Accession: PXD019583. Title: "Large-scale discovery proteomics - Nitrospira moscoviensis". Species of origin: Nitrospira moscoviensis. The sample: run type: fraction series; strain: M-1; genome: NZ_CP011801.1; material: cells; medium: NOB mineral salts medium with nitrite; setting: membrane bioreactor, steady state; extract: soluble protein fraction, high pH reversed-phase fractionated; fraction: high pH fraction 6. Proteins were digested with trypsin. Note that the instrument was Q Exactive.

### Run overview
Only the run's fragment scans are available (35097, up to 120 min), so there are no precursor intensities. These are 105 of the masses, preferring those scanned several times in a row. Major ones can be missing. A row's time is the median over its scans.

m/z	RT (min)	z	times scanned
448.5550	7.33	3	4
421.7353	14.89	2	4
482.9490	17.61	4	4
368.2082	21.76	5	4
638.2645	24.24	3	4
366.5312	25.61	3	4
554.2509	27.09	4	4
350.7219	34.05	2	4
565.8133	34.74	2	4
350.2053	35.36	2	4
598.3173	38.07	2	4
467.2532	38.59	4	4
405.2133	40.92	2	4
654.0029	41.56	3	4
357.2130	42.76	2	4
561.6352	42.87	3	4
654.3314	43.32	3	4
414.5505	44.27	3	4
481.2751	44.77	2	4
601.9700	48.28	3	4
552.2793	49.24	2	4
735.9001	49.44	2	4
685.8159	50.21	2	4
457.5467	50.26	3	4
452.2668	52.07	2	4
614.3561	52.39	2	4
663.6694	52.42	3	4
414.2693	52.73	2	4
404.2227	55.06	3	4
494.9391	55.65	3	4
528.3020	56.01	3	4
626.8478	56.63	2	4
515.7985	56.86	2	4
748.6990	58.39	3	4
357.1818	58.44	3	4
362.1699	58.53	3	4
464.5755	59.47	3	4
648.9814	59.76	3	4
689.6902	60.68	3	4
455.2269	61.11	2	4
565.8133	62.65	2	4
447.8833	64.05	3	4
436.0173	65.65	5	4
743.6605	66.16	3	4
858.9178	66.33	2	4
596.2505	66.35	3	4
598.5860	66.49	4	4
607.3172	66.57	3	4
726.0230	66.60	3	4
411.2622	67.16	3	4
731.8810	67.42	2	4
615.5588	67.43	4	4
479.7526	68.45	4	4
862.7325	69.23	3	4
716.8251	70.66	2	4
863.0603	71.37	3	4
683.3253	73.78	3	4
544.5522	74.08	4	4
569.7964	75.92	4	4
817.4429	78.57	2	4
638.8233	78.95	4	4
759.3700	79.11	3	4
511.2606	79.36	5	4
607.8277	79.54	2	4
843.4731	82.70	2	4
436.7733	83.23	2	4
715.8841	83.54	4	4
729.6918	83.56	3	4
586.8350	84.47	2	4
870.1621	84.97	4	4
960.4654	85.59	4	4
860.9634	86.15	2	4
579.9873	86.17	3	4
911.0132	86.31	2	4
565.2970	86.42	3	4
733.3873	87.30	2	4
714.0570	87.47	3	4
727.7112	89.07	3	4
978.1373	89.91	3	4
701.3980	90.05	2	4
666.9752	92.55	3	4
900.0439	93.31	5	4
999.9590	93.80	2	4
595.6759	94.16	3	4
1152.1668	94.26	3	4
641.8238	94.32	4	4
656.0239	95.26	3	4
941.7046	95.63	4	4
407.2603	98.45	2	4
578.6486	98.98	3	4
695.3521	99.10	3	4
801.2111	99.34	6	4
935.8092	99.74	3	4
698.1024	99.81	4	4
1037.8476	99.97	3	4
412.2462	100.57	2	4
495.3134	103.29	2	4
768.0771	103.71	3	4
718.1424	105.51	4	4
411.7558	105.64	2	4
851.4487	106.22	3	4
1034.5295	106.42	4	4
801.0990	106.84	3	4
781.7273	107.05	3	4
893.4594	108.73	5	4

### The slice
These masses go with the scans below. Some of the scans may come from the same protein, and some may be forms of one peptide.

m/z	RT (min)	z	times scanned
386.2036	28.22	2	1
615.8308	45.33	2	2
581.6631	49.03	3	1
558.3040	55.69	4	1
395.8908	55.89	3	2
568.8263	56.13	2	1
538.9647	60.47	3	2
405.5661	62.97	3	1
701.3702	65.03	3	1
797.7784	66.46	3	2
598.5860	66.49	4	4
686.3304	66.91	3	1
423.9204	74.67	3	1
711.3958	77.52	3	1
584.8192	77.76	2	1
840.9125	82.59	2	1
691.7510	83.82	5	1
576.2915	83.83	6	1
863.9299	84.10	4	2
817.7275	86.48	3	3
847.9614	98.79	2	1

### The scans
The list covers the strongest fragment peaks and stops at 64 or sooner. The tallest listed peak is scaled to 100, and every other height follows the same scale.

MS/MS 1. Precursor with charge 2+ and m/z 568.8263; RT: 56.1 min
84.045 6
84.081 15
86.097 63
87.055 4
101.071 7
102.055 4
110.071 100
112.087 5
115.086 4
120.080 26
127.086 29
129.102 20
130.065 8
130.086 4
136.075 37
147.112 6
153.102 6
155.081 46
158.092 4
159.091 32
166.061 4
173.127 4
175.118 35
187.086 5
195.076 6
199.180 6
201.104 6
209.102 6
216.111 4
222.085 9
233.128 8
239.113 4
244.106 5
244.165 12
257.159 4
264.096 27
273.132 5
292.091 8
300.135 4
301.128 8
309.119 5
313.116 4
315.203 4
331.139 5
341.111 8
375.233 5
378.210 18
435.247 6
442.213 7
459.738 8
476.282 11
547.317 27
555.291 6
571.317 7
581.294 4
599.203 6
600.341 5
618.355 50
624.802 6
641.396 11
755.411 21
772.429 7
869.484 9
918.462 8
Peak labels:
84.081,immonium K-NH3
86.097,immonium L/I
127.086,a2+
129.102,y1-H2O+
130.086,y1-NH3+
147.112,y1+
155.081,b2+
244.165,y2+
300.135,PMA internal
315.203,y3+
378.210,y8-NH3++
435.247,y9++
442.213,PMAAA internal
555.291,PMAAAL internal
641.396,y7+
755.411,y8-NH3+
772.429,y8+
869.484,y9+
Shortlist:
1) GPLPMAAALAPK	99%

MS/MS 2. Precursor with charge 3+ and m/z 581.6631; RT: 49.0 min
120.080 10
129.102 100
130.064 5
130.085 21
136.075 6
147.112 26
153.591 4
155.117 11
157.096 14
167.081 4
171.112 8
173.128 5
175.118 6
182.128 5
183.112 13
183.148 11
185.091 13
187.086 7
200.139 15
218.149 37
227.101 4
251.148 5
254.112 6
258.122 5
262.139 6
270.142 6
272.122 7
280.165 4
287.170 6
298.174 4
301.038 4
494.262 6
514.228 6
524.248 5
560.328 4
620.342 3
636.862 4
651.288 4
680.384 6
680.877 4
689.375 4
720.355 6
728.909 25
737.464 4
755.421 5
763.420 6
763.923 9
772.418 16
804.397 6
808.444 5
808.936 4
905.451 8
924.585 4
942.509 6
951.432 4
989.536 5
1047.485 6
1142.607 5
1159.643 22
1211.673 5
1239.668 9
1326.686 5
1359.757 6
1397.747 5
Peak labels:
120.080,immonium F
129.102,y1-H2O+
130.085,y1-NH3+
147.112,y1+
157.096,SP-CO internal
167.081,SP-H2O internal
171.112,LG internal
182.128,b2-H2O+
183.112,b2-NH3+
185.091,SP internal
200.139,b2+
218.149,y2+
227.101,PE internal
254.112,SPS-H2O internal
270.142,b3-NH3+
272.122,SPS internal
280.165,PSL-H2O internal
287.170,b3+
298.174,PSL internal
494.262,y4+
636.862,y11++
680.384,y12++
720.355,y6+
728.909,y13++
763.420,b14++
763.923,b14++ isotope
772.418,y14++
989.536,y8+
1142.607,y10-NH3+
1159.643,y10+
1359.757,y12+
Shortlist:
1) KASPSLGLLRPEFEAK	99%

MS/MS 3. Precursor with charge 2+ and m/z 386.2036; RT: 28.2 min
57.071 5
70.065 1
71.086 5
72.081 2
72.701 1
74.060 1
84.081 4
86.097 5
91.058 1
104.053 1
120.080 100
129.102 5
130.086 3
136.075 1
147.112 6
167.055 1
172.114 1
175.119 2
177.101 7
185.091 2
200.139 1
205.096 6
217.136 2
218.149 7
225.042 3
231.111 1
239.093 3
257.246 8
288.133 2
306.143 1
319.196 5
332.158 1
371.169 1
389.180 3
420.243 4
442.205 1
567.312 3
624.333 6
Peak labels:
74.060,immonium T
84.081,immonium K-NH3
120.080,immonium F
129.102,y1-H2O+
130.086,y1-NH3+
147.112,y1+
177.101,a2+
200.139,y2-H2O+
205.096,b2+
218.149,y2+
288.133,GFT-H2O internal
306.143,GFT internal
319.196,y3+
420.243,y4+
567.312,y5+
624.333,y6+
Shortlist:
1) FGFTTAK	99%

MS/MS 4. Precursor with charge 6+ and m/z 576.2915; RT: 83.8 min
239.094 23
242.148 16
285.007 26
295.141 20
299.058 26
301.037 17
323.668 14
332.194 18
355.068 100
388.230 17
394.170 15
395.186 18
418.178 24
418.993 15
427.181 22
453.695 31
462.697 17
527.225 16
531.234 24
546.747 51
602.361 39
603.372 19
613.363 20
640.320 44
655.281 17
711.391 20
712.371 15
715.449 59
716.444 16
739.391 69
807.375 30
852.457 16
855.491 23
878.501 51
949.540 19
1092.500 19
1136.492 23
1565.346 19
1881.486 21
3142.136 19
Peak labels:
418.178,b8-H2O++
427.181,b8++
453.695,b9-H2O++
462.697,b9++
546.747,b11-H2O++
602.361,y5+
715.449,y6+
878.501,y7+
949.540,y8+
1092.500,b11-H2O+
Shortlist:
1) AYHEHGASAVSVLTDKEFFQGDLAYLADIKR with an M+1 precursor	60%

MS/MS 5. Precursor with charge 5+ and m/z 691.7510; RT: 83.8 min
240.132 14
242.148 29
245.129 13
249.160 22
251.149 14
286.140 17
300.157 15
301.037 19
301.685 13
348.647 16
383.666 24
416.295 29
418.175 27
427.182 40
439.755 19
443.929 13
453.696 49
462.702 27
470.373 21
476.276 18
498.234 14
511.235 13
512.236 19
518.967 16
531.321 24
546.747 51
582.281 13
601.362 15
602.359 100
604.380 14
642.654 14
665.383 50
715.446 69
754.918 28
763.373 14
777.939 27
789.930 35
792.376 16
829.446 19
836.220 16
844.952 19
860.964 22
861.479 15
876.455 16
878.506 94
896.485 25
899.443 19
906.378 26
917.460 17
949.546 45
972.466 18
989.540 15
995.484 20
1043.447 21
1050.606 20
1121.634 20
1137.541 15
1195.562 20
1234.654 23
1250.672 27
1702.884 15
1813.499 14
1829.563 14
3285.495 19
Peak labels:
286.140,GDL internal
300.157,DLA internal
301.685,y5++
383.666,b7++
416.295,y3+
418.175,b8-H2O++
427.182,b8++
439.755,y7++
453.696,b9-H2O++
462.702,b9++
512.236,b10++
531.321,y4+
546.747,b11-H2O++
602.359,y5+
715.446,y6+
861.479,y7-NH3+
878.506,y7+
906.378,b9-H2O+
949.546,y8+
1195.562,b22++
Shortlist:
1) AYHEHGASAVSVLTDKEFFQGDLAYLADIKR with an M+3 precursor	90%

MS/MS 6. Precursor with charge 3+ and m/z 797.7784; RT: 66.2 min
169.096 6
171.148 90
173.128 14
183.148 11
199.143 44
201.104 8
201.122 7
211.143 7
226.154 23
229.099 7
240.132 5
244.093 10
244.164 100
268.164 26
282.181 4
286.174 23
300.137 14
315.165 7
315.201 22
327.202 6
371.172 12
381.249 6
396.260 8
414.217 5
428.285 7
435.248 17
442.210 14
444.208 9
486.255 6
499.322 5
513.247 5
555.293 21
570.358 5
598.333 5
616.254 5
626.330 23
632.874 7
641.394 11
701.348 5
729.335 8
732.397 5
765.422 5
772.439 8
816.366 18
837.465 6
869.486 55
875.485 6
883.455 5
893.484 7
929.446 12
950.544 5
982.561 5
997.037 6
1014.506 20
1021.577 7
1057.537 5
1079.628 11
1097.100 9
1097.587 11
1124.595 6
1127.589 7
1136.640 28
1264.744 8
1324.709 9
Against scan 1, this peptide measures about 1254.68 Da heavier. Recurring here: scan 1's y2+, y3+, y7+, y8+, y9+ and y9++.
Peak labels:
169.096,AP internal
171.148,a2+
173.128,SL-CO internal
183.148,PL-CO internal
199.143,b2+
201.104,PM-CO internal
201.122,SL internal
211.143,PL internal
226.154,y2-H2O+
229.099,PM internal
244.093,NE internal
244.164,y2+
268.164,b3-H2O+
282.181,LAP internal
286.174,b3+
300.137,PMA internal
315.165,SLN internal
315.201,y3+
327.202,AAAL internal
371.172,PMAA internal
381.249,b4-H2O+
396.260,IKGP internal
428.285,y4+
435.248,y9++
442.210,PMAAA internal
444.208,SLNE internal
486.255,KEDI internal
499.322,y5+
555.293,b10-H2O++
570.358,y6+
632.874,y13++
641.394,y7+
772.439,y8+
869.486,y9+
997.037,y19++
1014.506,b9+
1079.628,y11+
1097.100,y21++
1127.589,b10+
1136.640,y12+
1264.744,y13+
Shortlist:
1) VVSLNEKEDIKGPLPMAAALAPK	99%

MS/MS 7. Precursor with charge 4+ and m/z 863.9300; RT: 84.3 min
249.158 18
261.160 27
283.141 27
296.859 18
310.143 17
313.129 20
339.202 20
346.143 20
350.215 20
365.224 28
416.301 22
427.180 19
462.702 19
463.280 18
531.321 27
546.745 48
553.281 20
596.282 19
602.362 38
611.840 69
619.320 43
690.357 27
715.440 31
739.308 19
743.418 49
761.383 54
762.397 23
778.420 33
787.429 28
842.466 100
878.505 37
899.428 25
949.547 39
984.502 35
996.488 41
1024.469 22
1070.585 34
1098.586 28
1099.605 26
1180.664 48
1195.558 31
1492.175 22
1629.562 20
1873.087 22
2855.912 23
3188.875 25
Peak labels:
416.301,y3+
427.180,b8++
462.702,b9++
531.321,y4+
546.745,b11-H2O++
596.282,b12-H2O++
602.362,y5+
715.440,y6+
878.505,y7+
949.547,y8+
984.502,y27+++
1195.558,b22++
Shortlist:
1) AYHEHGASAVSVLTDKEFFQGDLAYLADIKR with an M+1 precursor	70%
2) AYHEHGASAVSVLTDKEFFQ[+0.9840]GDLAYLADIKR	15%

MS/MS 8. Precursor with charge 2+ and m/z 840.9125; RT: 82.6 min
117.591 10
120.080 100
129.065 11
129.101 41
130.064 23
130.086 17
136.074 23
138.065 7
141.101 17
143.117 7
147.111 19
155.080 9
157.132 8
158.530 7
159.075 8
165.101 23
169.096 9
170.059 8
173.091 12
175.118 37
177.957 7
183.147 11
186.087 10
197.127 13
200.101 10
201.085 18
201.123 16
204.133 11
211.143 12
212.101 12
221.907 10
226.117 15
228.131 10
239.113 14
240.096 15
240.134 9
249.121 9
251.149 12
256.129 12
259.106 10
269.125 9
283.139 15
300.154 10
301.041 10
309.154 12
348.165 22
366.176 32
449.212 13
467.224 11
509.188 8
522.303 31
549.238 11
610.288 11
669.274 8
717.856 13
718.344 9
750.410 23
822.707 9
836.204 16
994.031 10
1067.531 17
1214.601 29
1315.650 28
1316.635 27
Peak labels:
120.080,immonium F
175.118,y1+
201.123,a2+
348.165,b3-H2O+
366.176,b3+
449.212,b4-H2O+
467.224,b4+
522.303,y4+
717.856,y12-H2O++
718.344,y12-NH3++
750.410,y6+
1067.531,y9+
1214.601,y10+
1315.650,y11+
Shortlist:
1) DLHTFTTDLDVTFR	90%

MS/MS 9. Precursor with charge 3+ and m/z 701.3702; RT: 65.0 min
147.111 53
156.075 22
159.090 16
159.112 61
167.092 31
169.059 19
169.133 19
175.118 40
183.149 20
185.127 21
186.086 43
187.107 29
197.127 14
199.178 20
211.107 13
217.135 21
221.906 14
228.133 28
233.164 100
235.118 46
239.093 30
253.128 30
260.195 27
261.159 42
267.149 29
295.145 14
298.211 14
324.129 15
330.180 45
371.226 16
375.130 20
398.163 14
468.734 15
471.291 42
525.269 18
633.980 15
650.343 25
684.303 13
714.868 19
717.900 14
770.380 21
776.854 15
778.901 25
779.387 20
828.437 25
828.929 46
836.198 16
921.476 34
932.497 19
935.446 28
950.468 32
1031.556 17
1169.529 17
Peak labels:
147.111,y1+
233.164,a2+
260.195,y2+
261.159,b2+
330.180,b3-H2O+
371.226,y3-NH3+
375.130,QMD internal
650.343,y11++
714.868,y12++
770.380,y13-NH3++
778.901,y13++
828.437,y14++
921.476,y16++
Shortlist:
1) FLSVVQEGRPNLQMDQIK	90%

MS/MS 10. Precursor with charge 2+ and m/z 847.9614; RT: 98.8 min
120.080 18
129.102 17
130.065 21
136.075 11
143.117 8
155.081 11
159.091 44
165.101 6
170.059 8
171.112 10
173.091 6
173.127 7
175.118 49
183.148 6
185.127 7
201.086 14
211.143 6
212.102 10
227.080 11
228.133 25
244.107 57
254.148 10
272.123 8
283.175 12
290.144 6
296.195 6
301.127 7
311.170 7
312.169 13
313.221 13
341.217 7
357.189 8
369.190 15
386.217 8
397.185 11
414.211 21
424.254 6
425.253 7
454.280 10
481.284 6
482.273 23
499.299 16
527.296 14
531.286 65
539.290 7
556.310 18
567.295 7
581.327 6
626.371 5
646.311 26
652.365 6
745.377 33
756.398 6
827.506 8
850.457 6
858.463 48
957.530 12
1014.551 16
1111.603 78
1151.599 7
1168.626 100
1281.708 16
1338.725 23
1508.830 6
Peak labels:
143.117,GL-CO internal
155.081,GP internal
159.091,immonium W
171.112,GL internal
175.118,y1+
212.102,GPG internal
228.133,GLG internal
244.107,b2+
254.148,PGV internal
290.144,y2+
311.170,GPGV internal
341.217,GLGL internal
357.189,b3+
386.217,a4+
414.211,b4+
499.299,a5+
527.296,b5+
531.286,y4+
556.310,y10++
581.327,PGVLVD internal
646.311,y5+
745.377,y6+
858.463,y7+
957.530,y8+
1014.551,y9+
1111.603,y10+
1151.599,y11-NH3+
1168.626,y11+
1281.708,y12+
1338.725,y13+
1508.830,y15+
Shortlist:
1) WGLGLGPGVLVDLQDR	99%

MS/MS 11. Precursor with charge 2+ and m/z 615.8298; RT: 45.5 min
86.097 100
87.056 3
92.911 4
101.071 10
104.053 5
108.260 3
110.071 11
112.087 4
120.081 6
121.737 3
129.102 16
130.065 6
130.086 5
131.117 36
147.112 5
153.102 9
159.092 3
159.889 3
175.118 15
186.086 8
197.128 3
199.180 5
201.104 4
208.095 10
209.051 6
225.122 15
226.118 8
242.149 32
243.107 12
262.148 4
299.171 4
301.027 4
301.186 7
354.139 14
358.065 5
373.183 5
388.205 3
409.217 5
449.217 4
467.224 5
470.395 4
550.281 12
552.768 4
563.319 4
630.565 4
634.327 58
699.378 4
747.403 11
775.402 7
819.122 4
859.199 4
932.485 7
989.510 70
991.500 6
Peak labels:
86.097,immonium L/I
101.071,immonium Q
112.087,immonium R-NH3
120.081,immonium F
175.118,y1+
186.086,QG internal
225.122,b2-NH3+
226.118,PQ internal
242.149,b2+
243.107,QGG internal
262.148,y2+
299.171,b3+
373.183,PQF internal
409.217,y3+
467.224,b5-NH3+
550.281,y10-H2O++
634.327,y5+
747.403,y6+
932.485,y8+
989.510,y9+
Shortlist:
1) LQGGQLPQFSR	99%

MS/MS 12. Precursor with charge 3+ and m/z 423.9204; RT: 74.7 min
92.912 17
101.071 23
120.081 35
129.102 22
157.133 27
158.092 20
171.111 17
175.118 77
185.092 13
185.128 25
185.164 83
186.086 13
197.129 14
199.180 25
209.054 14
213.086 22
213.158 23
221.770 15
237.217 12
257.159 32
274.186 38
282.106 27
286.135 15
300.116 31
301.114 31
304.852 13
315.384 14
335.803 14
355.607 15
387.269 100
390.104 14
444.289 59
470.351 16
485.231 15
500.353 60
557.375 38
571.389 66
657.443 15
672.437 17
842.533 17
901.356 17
Peak labels:
101.071,immonium Q
157.133,a2+
158.092,y1-NH3+
175.118,y1+
185.128,b2+
185.164,LV-CO internal
186.086,QG internal
213.158,LV internal
257.159,y2-NH3+
274.186,y2+
301.114,QGD internal
387.269,y3+
485.231,b5+
500.353,y4+
571.389,y5+
672.437,y6+
Shortlist:
1) LAQGDLTALLVR	99%

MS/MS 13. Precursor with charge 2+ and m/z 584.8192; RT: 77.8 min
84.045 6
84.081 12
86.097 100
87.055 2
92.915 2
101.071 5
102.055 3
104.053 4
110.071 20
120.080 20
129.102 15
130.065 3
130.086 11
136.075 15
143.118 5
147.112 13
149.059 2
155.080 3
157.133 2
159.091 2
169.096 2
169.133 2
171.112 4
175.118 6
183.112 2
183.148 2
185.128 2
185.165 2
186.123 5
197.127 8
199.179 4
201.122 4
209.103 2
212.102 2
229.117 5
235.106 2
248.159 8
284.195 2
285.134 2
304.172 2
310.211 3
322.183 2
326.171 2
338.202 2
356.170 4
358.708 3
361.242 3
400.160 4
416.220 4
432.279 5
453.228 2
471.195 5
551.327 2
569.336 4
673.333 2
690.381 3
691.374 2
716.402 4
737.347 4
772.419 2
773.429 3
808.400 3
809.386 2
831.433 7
Peak labels:
84.045,a1+
84.081,immonium K-NH3
86.097,immonium L/I
101.071,immonium Q
110.071,immonium H
120.080,immonium F
129.102,y1-H2O+
130.086,y1-NH3+
147.112,y1+
157.133,AL-CO internal
185.128,AL internal
197.127,a2+
201.122,ID-CO internal
209.103,HA internal
229.117,ID internal
248.159,y2+
285.134,FH internal
310.211,a3+
322.183,HAL internal
338.202,b3+
356.170,FHA internal
358.708,y6++
361.242,y3+
400.160,DFH internal
416.220,y7++
432.279,y4+
453.228,b4+
471.195,DFHA internal
551.327,y5-H2O+
569.336,y5+
716.402,y6+
737.347,b6+
808.400,b7+
831.433,y7+
Shortlist:
1) [-17.0265]-QLIDFHALTK	99%

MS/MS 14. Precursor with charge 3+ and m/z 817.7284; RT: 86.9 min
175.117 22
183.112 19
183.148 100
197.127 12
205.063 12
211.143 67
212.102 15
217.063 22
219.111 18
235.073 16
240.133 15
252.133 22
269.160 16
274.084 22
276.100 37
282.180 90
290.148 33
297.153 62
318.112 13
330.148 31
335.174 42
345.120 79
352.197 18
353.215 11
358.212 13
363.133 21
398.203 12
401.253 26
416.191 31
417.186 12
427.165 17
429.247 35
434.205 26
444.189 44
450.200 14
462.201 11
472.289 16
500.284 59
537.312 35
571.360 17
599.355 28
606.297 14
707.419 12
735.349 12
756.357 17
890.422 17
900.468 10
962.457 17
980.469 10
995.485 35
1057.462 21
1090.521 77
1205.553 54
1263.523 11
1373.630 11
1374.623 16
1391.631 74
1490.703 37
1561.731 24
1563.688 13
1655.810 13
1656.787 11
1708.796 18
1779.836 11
Peak labels: none
Shortlist: unassigned

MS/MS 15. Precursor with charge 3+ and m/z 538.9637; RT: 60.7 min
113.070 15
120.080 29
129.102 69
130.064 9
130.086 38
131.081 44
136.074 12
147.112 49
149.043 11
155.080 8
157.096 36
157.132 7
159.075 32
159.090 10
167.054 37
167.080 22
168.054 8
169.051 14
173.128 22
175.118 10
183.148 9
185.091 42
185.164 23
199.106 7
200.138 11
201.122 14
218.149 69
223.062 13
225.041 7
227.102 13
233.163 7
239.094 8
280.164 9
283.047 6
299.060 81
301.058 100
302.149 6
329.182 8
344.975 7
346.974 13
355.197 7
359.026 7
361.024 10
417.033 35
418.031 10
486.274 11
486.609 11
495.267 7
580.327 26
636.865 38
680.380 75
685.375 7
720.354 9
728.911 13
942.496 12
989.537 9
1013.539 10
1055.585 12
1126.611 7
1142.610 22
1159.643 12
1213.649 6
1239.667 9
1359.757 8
Compared with scan 2, the neutral mass is about 128.10 Da lighter. Shared peaks include scan 2's y2+, y6+, y8+, y10+, y11++, y12+, y12++ and y13++. Shifted by that mass: that scan's b3+ to 159.075 (b2+ here).
Peak labels:
120.080,immonium F
129.102,y1-H2O+
130.086,y1-NH3+
131.081,a2+
147.112,y1+
159.075,b2+
200.138,y2-H2O+
201.122,y2-NH3+
218.149,y2+
329.182,y3-H2O+
355.197,PSLG internal
486.274,y13+++
486.609,y13+++ isotope
495.267,y8++
580.327,y10++
636.865,y11++
680.380,y12++
720.354,y6+
728.911,y13++
989.537,y8+
1142.610,y10-NH3+
1159.643,y10+
1359.757,y12+
Shortlist:
1) ASPSLGLLRPEFEAK	99%

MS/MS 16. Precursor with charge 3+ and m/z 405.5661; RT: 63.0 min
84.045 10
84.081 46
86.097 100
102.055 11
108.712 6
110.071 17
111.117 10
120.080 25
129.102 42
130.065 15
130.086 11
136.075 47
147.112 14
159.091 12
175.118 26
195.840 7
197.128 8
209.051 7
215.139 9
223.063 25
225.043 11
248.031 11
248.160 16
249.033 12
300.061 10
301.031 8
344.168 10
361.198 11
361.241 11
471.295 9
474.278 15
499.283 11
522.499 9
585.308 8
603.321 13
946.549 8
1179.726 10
Peak labels:
84.045,immonium E-H2O
84.081,immonium K-NH3
86.097,immonium L/I
102.055,immonium E
159.091,immonium W
175.118,y1+
344.168,y2-NH3+
361.198,y2+
474.278,y3+
499.283,b5+
585.308,y4-H2O+
603.321,y4+
Shortlist:
1) AAKDLIELWR	95%

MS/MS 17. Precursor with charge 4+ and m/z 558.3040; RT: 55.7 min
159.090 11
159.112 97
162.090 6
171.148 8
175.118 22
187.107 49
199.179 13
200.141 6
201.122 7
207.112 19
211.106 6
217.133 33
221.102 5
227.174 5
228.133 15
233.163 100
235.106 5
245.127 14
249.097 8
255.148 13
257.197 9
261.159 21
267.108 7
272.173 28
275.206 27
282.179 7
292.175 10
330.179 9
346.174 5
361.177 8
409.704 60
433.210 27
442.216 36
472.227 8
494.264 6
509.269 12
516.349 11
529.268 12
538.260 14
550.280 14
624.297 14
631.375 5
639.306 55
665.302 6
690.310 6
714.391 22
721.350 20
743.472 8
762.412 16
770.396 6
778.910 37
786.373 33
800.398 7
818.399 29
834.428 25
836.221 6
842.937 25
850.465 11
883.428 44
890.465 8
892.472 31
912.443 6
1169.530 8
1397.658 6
Relative to scan 9, the neutral mass is about 128.10 Da heavier. The peaks in common include that scan's b2+. Moved by the same mass, divided by the ion's charge: that scan's y1+ to 275.206 (y2+ here), y11++ to 714.391 (y12++ here), y12++ to 778.910 (y13++ here), y13++ to 842.937 (y14++ here), y14++ to 892.472 (y15++ here).
Peak labels:
233.163,a2+
257.197,y2-H2O+
261.159,b2+
275.206,y2+
330.179,b3-H2O+
516.349,y4+
631.375,y5+
714.391,y12++
762.412,y6+
770.396,y13-NH3++
778.910,y13++
834.428,y14-NH3++
842.937,y14++
890.465,y7+
892.472,y15++
Shortlist:
1) FLSVVQEGRPNLQMDQIKK	99%

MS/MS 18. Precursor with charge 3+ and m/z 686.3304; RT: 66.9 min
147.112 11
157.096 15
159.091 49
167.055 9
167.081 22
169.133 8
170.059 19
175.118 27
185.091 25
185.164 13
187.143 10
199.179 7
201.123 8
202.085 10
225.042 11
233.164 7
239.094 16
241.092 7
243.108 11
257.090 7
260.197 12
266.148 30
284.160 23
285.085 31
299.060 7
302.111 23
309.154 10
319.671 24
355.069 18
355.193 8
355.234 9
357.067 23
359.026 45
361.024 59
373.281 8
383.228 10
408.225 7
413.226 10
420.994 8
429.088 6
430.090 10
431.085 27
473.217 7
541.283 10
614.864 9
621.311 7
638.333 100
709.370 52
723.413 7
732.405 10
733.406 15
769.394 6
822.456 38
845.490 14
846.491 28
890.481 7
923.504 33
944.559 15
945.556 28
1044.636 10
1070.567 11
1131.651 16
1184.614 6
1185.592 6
Peak labels:
159.091,immonium W
175.118,y1+
302.111,b2+
319.671,y5++
355.193,y6++
383.228,TLAP internal
413.226,y3+
541.283,y4+
621.311,y5-NH3+
638.333,y5+
709.370,y6+
822.456,y7+
923.504,y8+
1070.567,y9+
1184.614,y10+
Shortlist:
1) WDLSENQNFTLAPQTHR	99%
Apparently also in the isolation window: AAPSVVLC[+57.0215]QALLK [z=2] - y1+ 147.112, y2+ 260.197, y3+ 373.281, y6+ 732.405, y7+ 845.490, y8+ 944.559

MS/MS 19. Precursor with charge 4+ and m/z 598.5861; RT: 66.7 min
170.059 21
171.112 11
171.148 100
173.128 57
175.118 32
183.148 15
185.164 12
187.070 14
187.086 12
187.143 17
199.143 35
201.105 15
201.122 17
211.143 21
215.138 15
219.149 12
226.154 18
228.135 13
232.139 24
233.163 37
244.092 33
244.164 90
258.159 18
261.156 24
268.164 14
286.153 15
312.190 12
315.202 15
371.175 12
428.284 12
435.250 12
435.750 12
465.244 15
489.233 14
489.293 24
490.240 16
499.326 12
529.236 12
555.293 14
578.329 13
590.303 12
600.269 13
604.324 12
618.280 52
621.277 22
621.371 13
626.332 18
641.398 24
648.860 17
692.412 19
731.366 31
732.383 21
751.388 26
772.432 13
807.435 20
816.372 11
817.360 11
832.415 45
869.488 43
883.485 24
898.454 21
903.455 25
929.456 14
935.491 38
The same neutral mass as scan 6, in a different charge state and at about the same time. The peaks in common include scan 6's y2+, y3+, y4+, y5+, y7+, y8+, y9+ and y9++.
Peak labels:
171.148,a2+
199.143,b2+
226.154,y2-H2O+
244.164,y2+
268.164,b3-H2O+
315.202,y3+
371.175,PMAA internal
428.284,y4+
435.250,y9++
435.750,y9++ isotope
499.326,y5+
555.293,b10-H2O++
641.398,y7+
772.432,y8+
869.488,y9+
Shortlist:
1) VVSLNEKEDIKGPLPMAAALAPK	90%

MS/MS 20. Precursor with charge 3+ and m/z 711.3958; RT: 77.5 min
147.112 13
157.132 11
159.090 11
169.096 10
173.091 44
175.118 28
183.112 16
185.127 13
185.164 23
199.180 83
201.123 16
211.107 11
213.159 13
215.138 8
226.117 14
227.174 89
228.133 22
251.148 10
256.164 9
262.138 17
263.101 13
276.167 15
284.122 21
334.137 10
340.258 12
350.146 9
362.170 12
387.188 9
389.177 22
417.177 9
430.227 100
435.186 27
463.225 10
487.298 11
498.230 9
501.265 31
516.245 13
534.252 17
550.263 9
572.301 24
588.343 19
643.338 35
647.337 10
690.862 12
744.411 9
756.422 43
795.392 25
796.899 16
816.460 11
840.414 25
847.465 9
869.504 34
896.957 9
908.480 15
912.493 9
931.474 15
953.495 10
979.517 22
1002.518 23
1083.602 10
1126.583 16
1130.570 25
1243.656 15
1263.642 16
Peak labels:
175.118,y1+
199.180,a2+
227.174,b2+
256.164,AIA internal
340.258,b3+
350.146,PDH internal
387.188,EVTG internal
463.225,PDHL internal
487.298,y5+
588.343,y6+
690.862,y13++
796.899,y15++
816.460,y8+
840.414,y16++
896.957,y17++
931.474,y9+
953.495,y18++
979.517,b19++
1002.518,y10+
1130.570,y11+
1243.656,y12+
Shortlist:
1) ILLLSPDHLQADEVTGAIAR	99%
Apparently also in the isolation window: LNPQDAEVHFALGGLYETR [z=3] - b2+ 228.133, y2+ 276.167, y7+ 795.392, y8+ 908.480, y10+ 1126.583, y11+ 1263.642

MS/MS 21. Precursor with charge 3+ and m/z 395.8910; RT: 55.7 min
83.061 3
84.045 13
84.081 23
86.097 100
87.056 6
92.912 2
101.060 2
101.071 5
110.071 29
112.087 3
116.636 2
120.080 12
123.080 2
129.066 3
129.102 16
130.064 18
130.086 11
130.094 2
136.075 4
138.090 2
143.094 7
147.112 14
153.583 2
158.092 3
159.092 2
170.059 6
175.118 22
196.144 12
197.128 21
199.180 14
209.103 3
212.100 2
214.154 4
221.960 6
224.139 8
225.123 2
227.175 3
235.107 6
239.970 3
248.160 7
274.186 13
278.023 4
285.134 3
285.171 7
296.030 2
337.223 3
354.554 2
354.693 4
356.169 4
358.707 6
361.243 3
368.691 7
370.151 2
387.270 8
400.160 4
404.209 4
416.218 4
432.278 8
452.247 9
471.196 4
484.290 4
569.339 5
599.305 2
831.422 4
Compared with scan 13, the neutral mass is about 17.03 Da heavier. Shared peaks include scan 13's y1+, y2+, y3+, y4+, y5+, y6++, y7+ and y7++.
Peak labels:
84.045,immonium Q-NH3
84.081,immonium K-NH3
86.097,immonium L/I
101.071,a1+
110.071,immonium H
120.080,immonium F
129.102,y1-H2O+
130.086,y1-NH3+
147.112,y1+
199.180,LI-CO internal
209.103,HA internal
214.154,a2+
224.139,b2-H2O+
225.123,b2-NH3+
227.175,LI internal
248.160,y2+
285.134,FH internal
285.171,y5++
337.223,b3-H2O+
356.169,FHA internal
358.707,y6++
361.243,y3+
368.691,b6-H2O++
400.160,DFH internal
404.209,b7-H2O++
416.218,y7++
432.278,y4+
452.247,b4-H2O+
471.196,DFHA internal
569.339,y5+
831.422,y7+
Shortlist:
1) QLIDFHALTK	99%

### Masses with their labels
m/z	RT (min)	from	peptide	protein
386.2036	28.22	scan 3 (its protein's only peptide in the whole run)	FGFTTAK	Uncharacterized protein (A0A0K2GEW9) (rests on one peptide)
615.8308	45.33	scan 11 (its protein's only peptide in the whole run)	LQGGQLPQFSR	Uncharacterized protein (A0A0K2G839) (rests on one peptide)
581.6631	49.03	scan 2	KASPSLGLLRPEFEAK	trpC
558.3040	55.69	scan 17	FLSVVQEGRPNLQMDQIKK	Putative Signal peptide peptidase SppA (A0A0K2GFI8)
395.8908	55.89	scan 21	QLIDFHALTK	trpC
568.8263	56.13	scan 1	GPLPMAAALAPK	Uncharacterized protein (A0A0K2G9R6)
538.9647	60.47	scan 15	ASPSLGLLRPEFEAK	trpC
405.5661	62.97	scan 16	AAKDLIELWR	DNA2/NAM7 helicase helicase domain-containing protein (A0A0K2G6J9)
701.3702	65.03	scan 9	FLSVVQEGRPNLQMDQIK	Putative Signal peptide peptidase SppA (A0A0K2GFI8)
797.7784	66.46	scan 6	VVSLNEKEDIKGPLPMAAALAPK	Uncharacterized protein (A0A0K2G9R6)
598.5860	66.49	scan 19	VVSLNEKEDIKGPLPMAAALAPK	Uncharacterized protein (A0A0K2G9R6)
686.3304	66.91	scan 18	WDLSENQNFTLAPQTHR	Uncharacterized protein (A0A0K2G9R6)
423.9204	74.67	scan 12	LAQGDLTALLVR	Uncharacterized protein (A0A0K2G9R6)
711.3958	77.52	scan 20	ILLLSPDHLQADEVTGAIAR	DNA2/NAM7 helicase helicase domain-containing protein (A0A0K2G6J9)
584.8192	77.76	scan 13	[-17.0265]-QLIDFHALTK	trpC
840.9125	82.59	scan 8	DLHTFTTDLDVTFR	trpC
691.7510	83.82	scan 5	AYHEHGASAVSVLTDKEFFQGDLAYLADIKR with an M+3 precursor	trpC
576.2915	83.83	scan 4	AYHEHGASAVSVLTDKEFFQGDLAYLADIKR with an M+1 precursor (uncertain)	trpC, if the peptide is right
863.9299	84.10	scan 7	AYHEHGASAVSVLTDKEFFQGDLAYLADIKR with an M+1 precursor (uncertain)	trpC
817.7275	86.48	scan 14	no label	-
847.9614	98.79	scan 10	WGLGLGPGVLVDLQDR	Uncharacterized protein (A0A0K2G9R6)

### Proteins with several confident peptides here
- Scans 1, 6, 10, 12, 18 and 19: 5 peptides of Uncharacterized protein (NITMOv2_1173, A0A0K2G9R6). These scans cover residues 95-111, 306-333 and 388-410 of its 507 residues.
- Scans 2, 5, 7, 8, 13, 15 and 21: 5 peptides of Indole-3-glycerol phosphate synthase (trpC, A0A0K2GCM6). These scans cover residues 60-75, 84-114, 154-163 and 198-211 of its 277 residues. Scan 4 may belong here too.
- Scans 9 and 17: 2 peptides of Putative Signal peptide peptidase SppA (NITMOv2_3323, A0A0K2GFI8). These scans cover residues 209-227 of its 317 residues.
- Scans 16 and 20: 2 peptides of DNA2/NAM7 helicase helicase domain-containing protein (NITMOv2_0128, A0A0K2G6J9). These scans cover residues 2-11 and 187-206 of its 485 residues.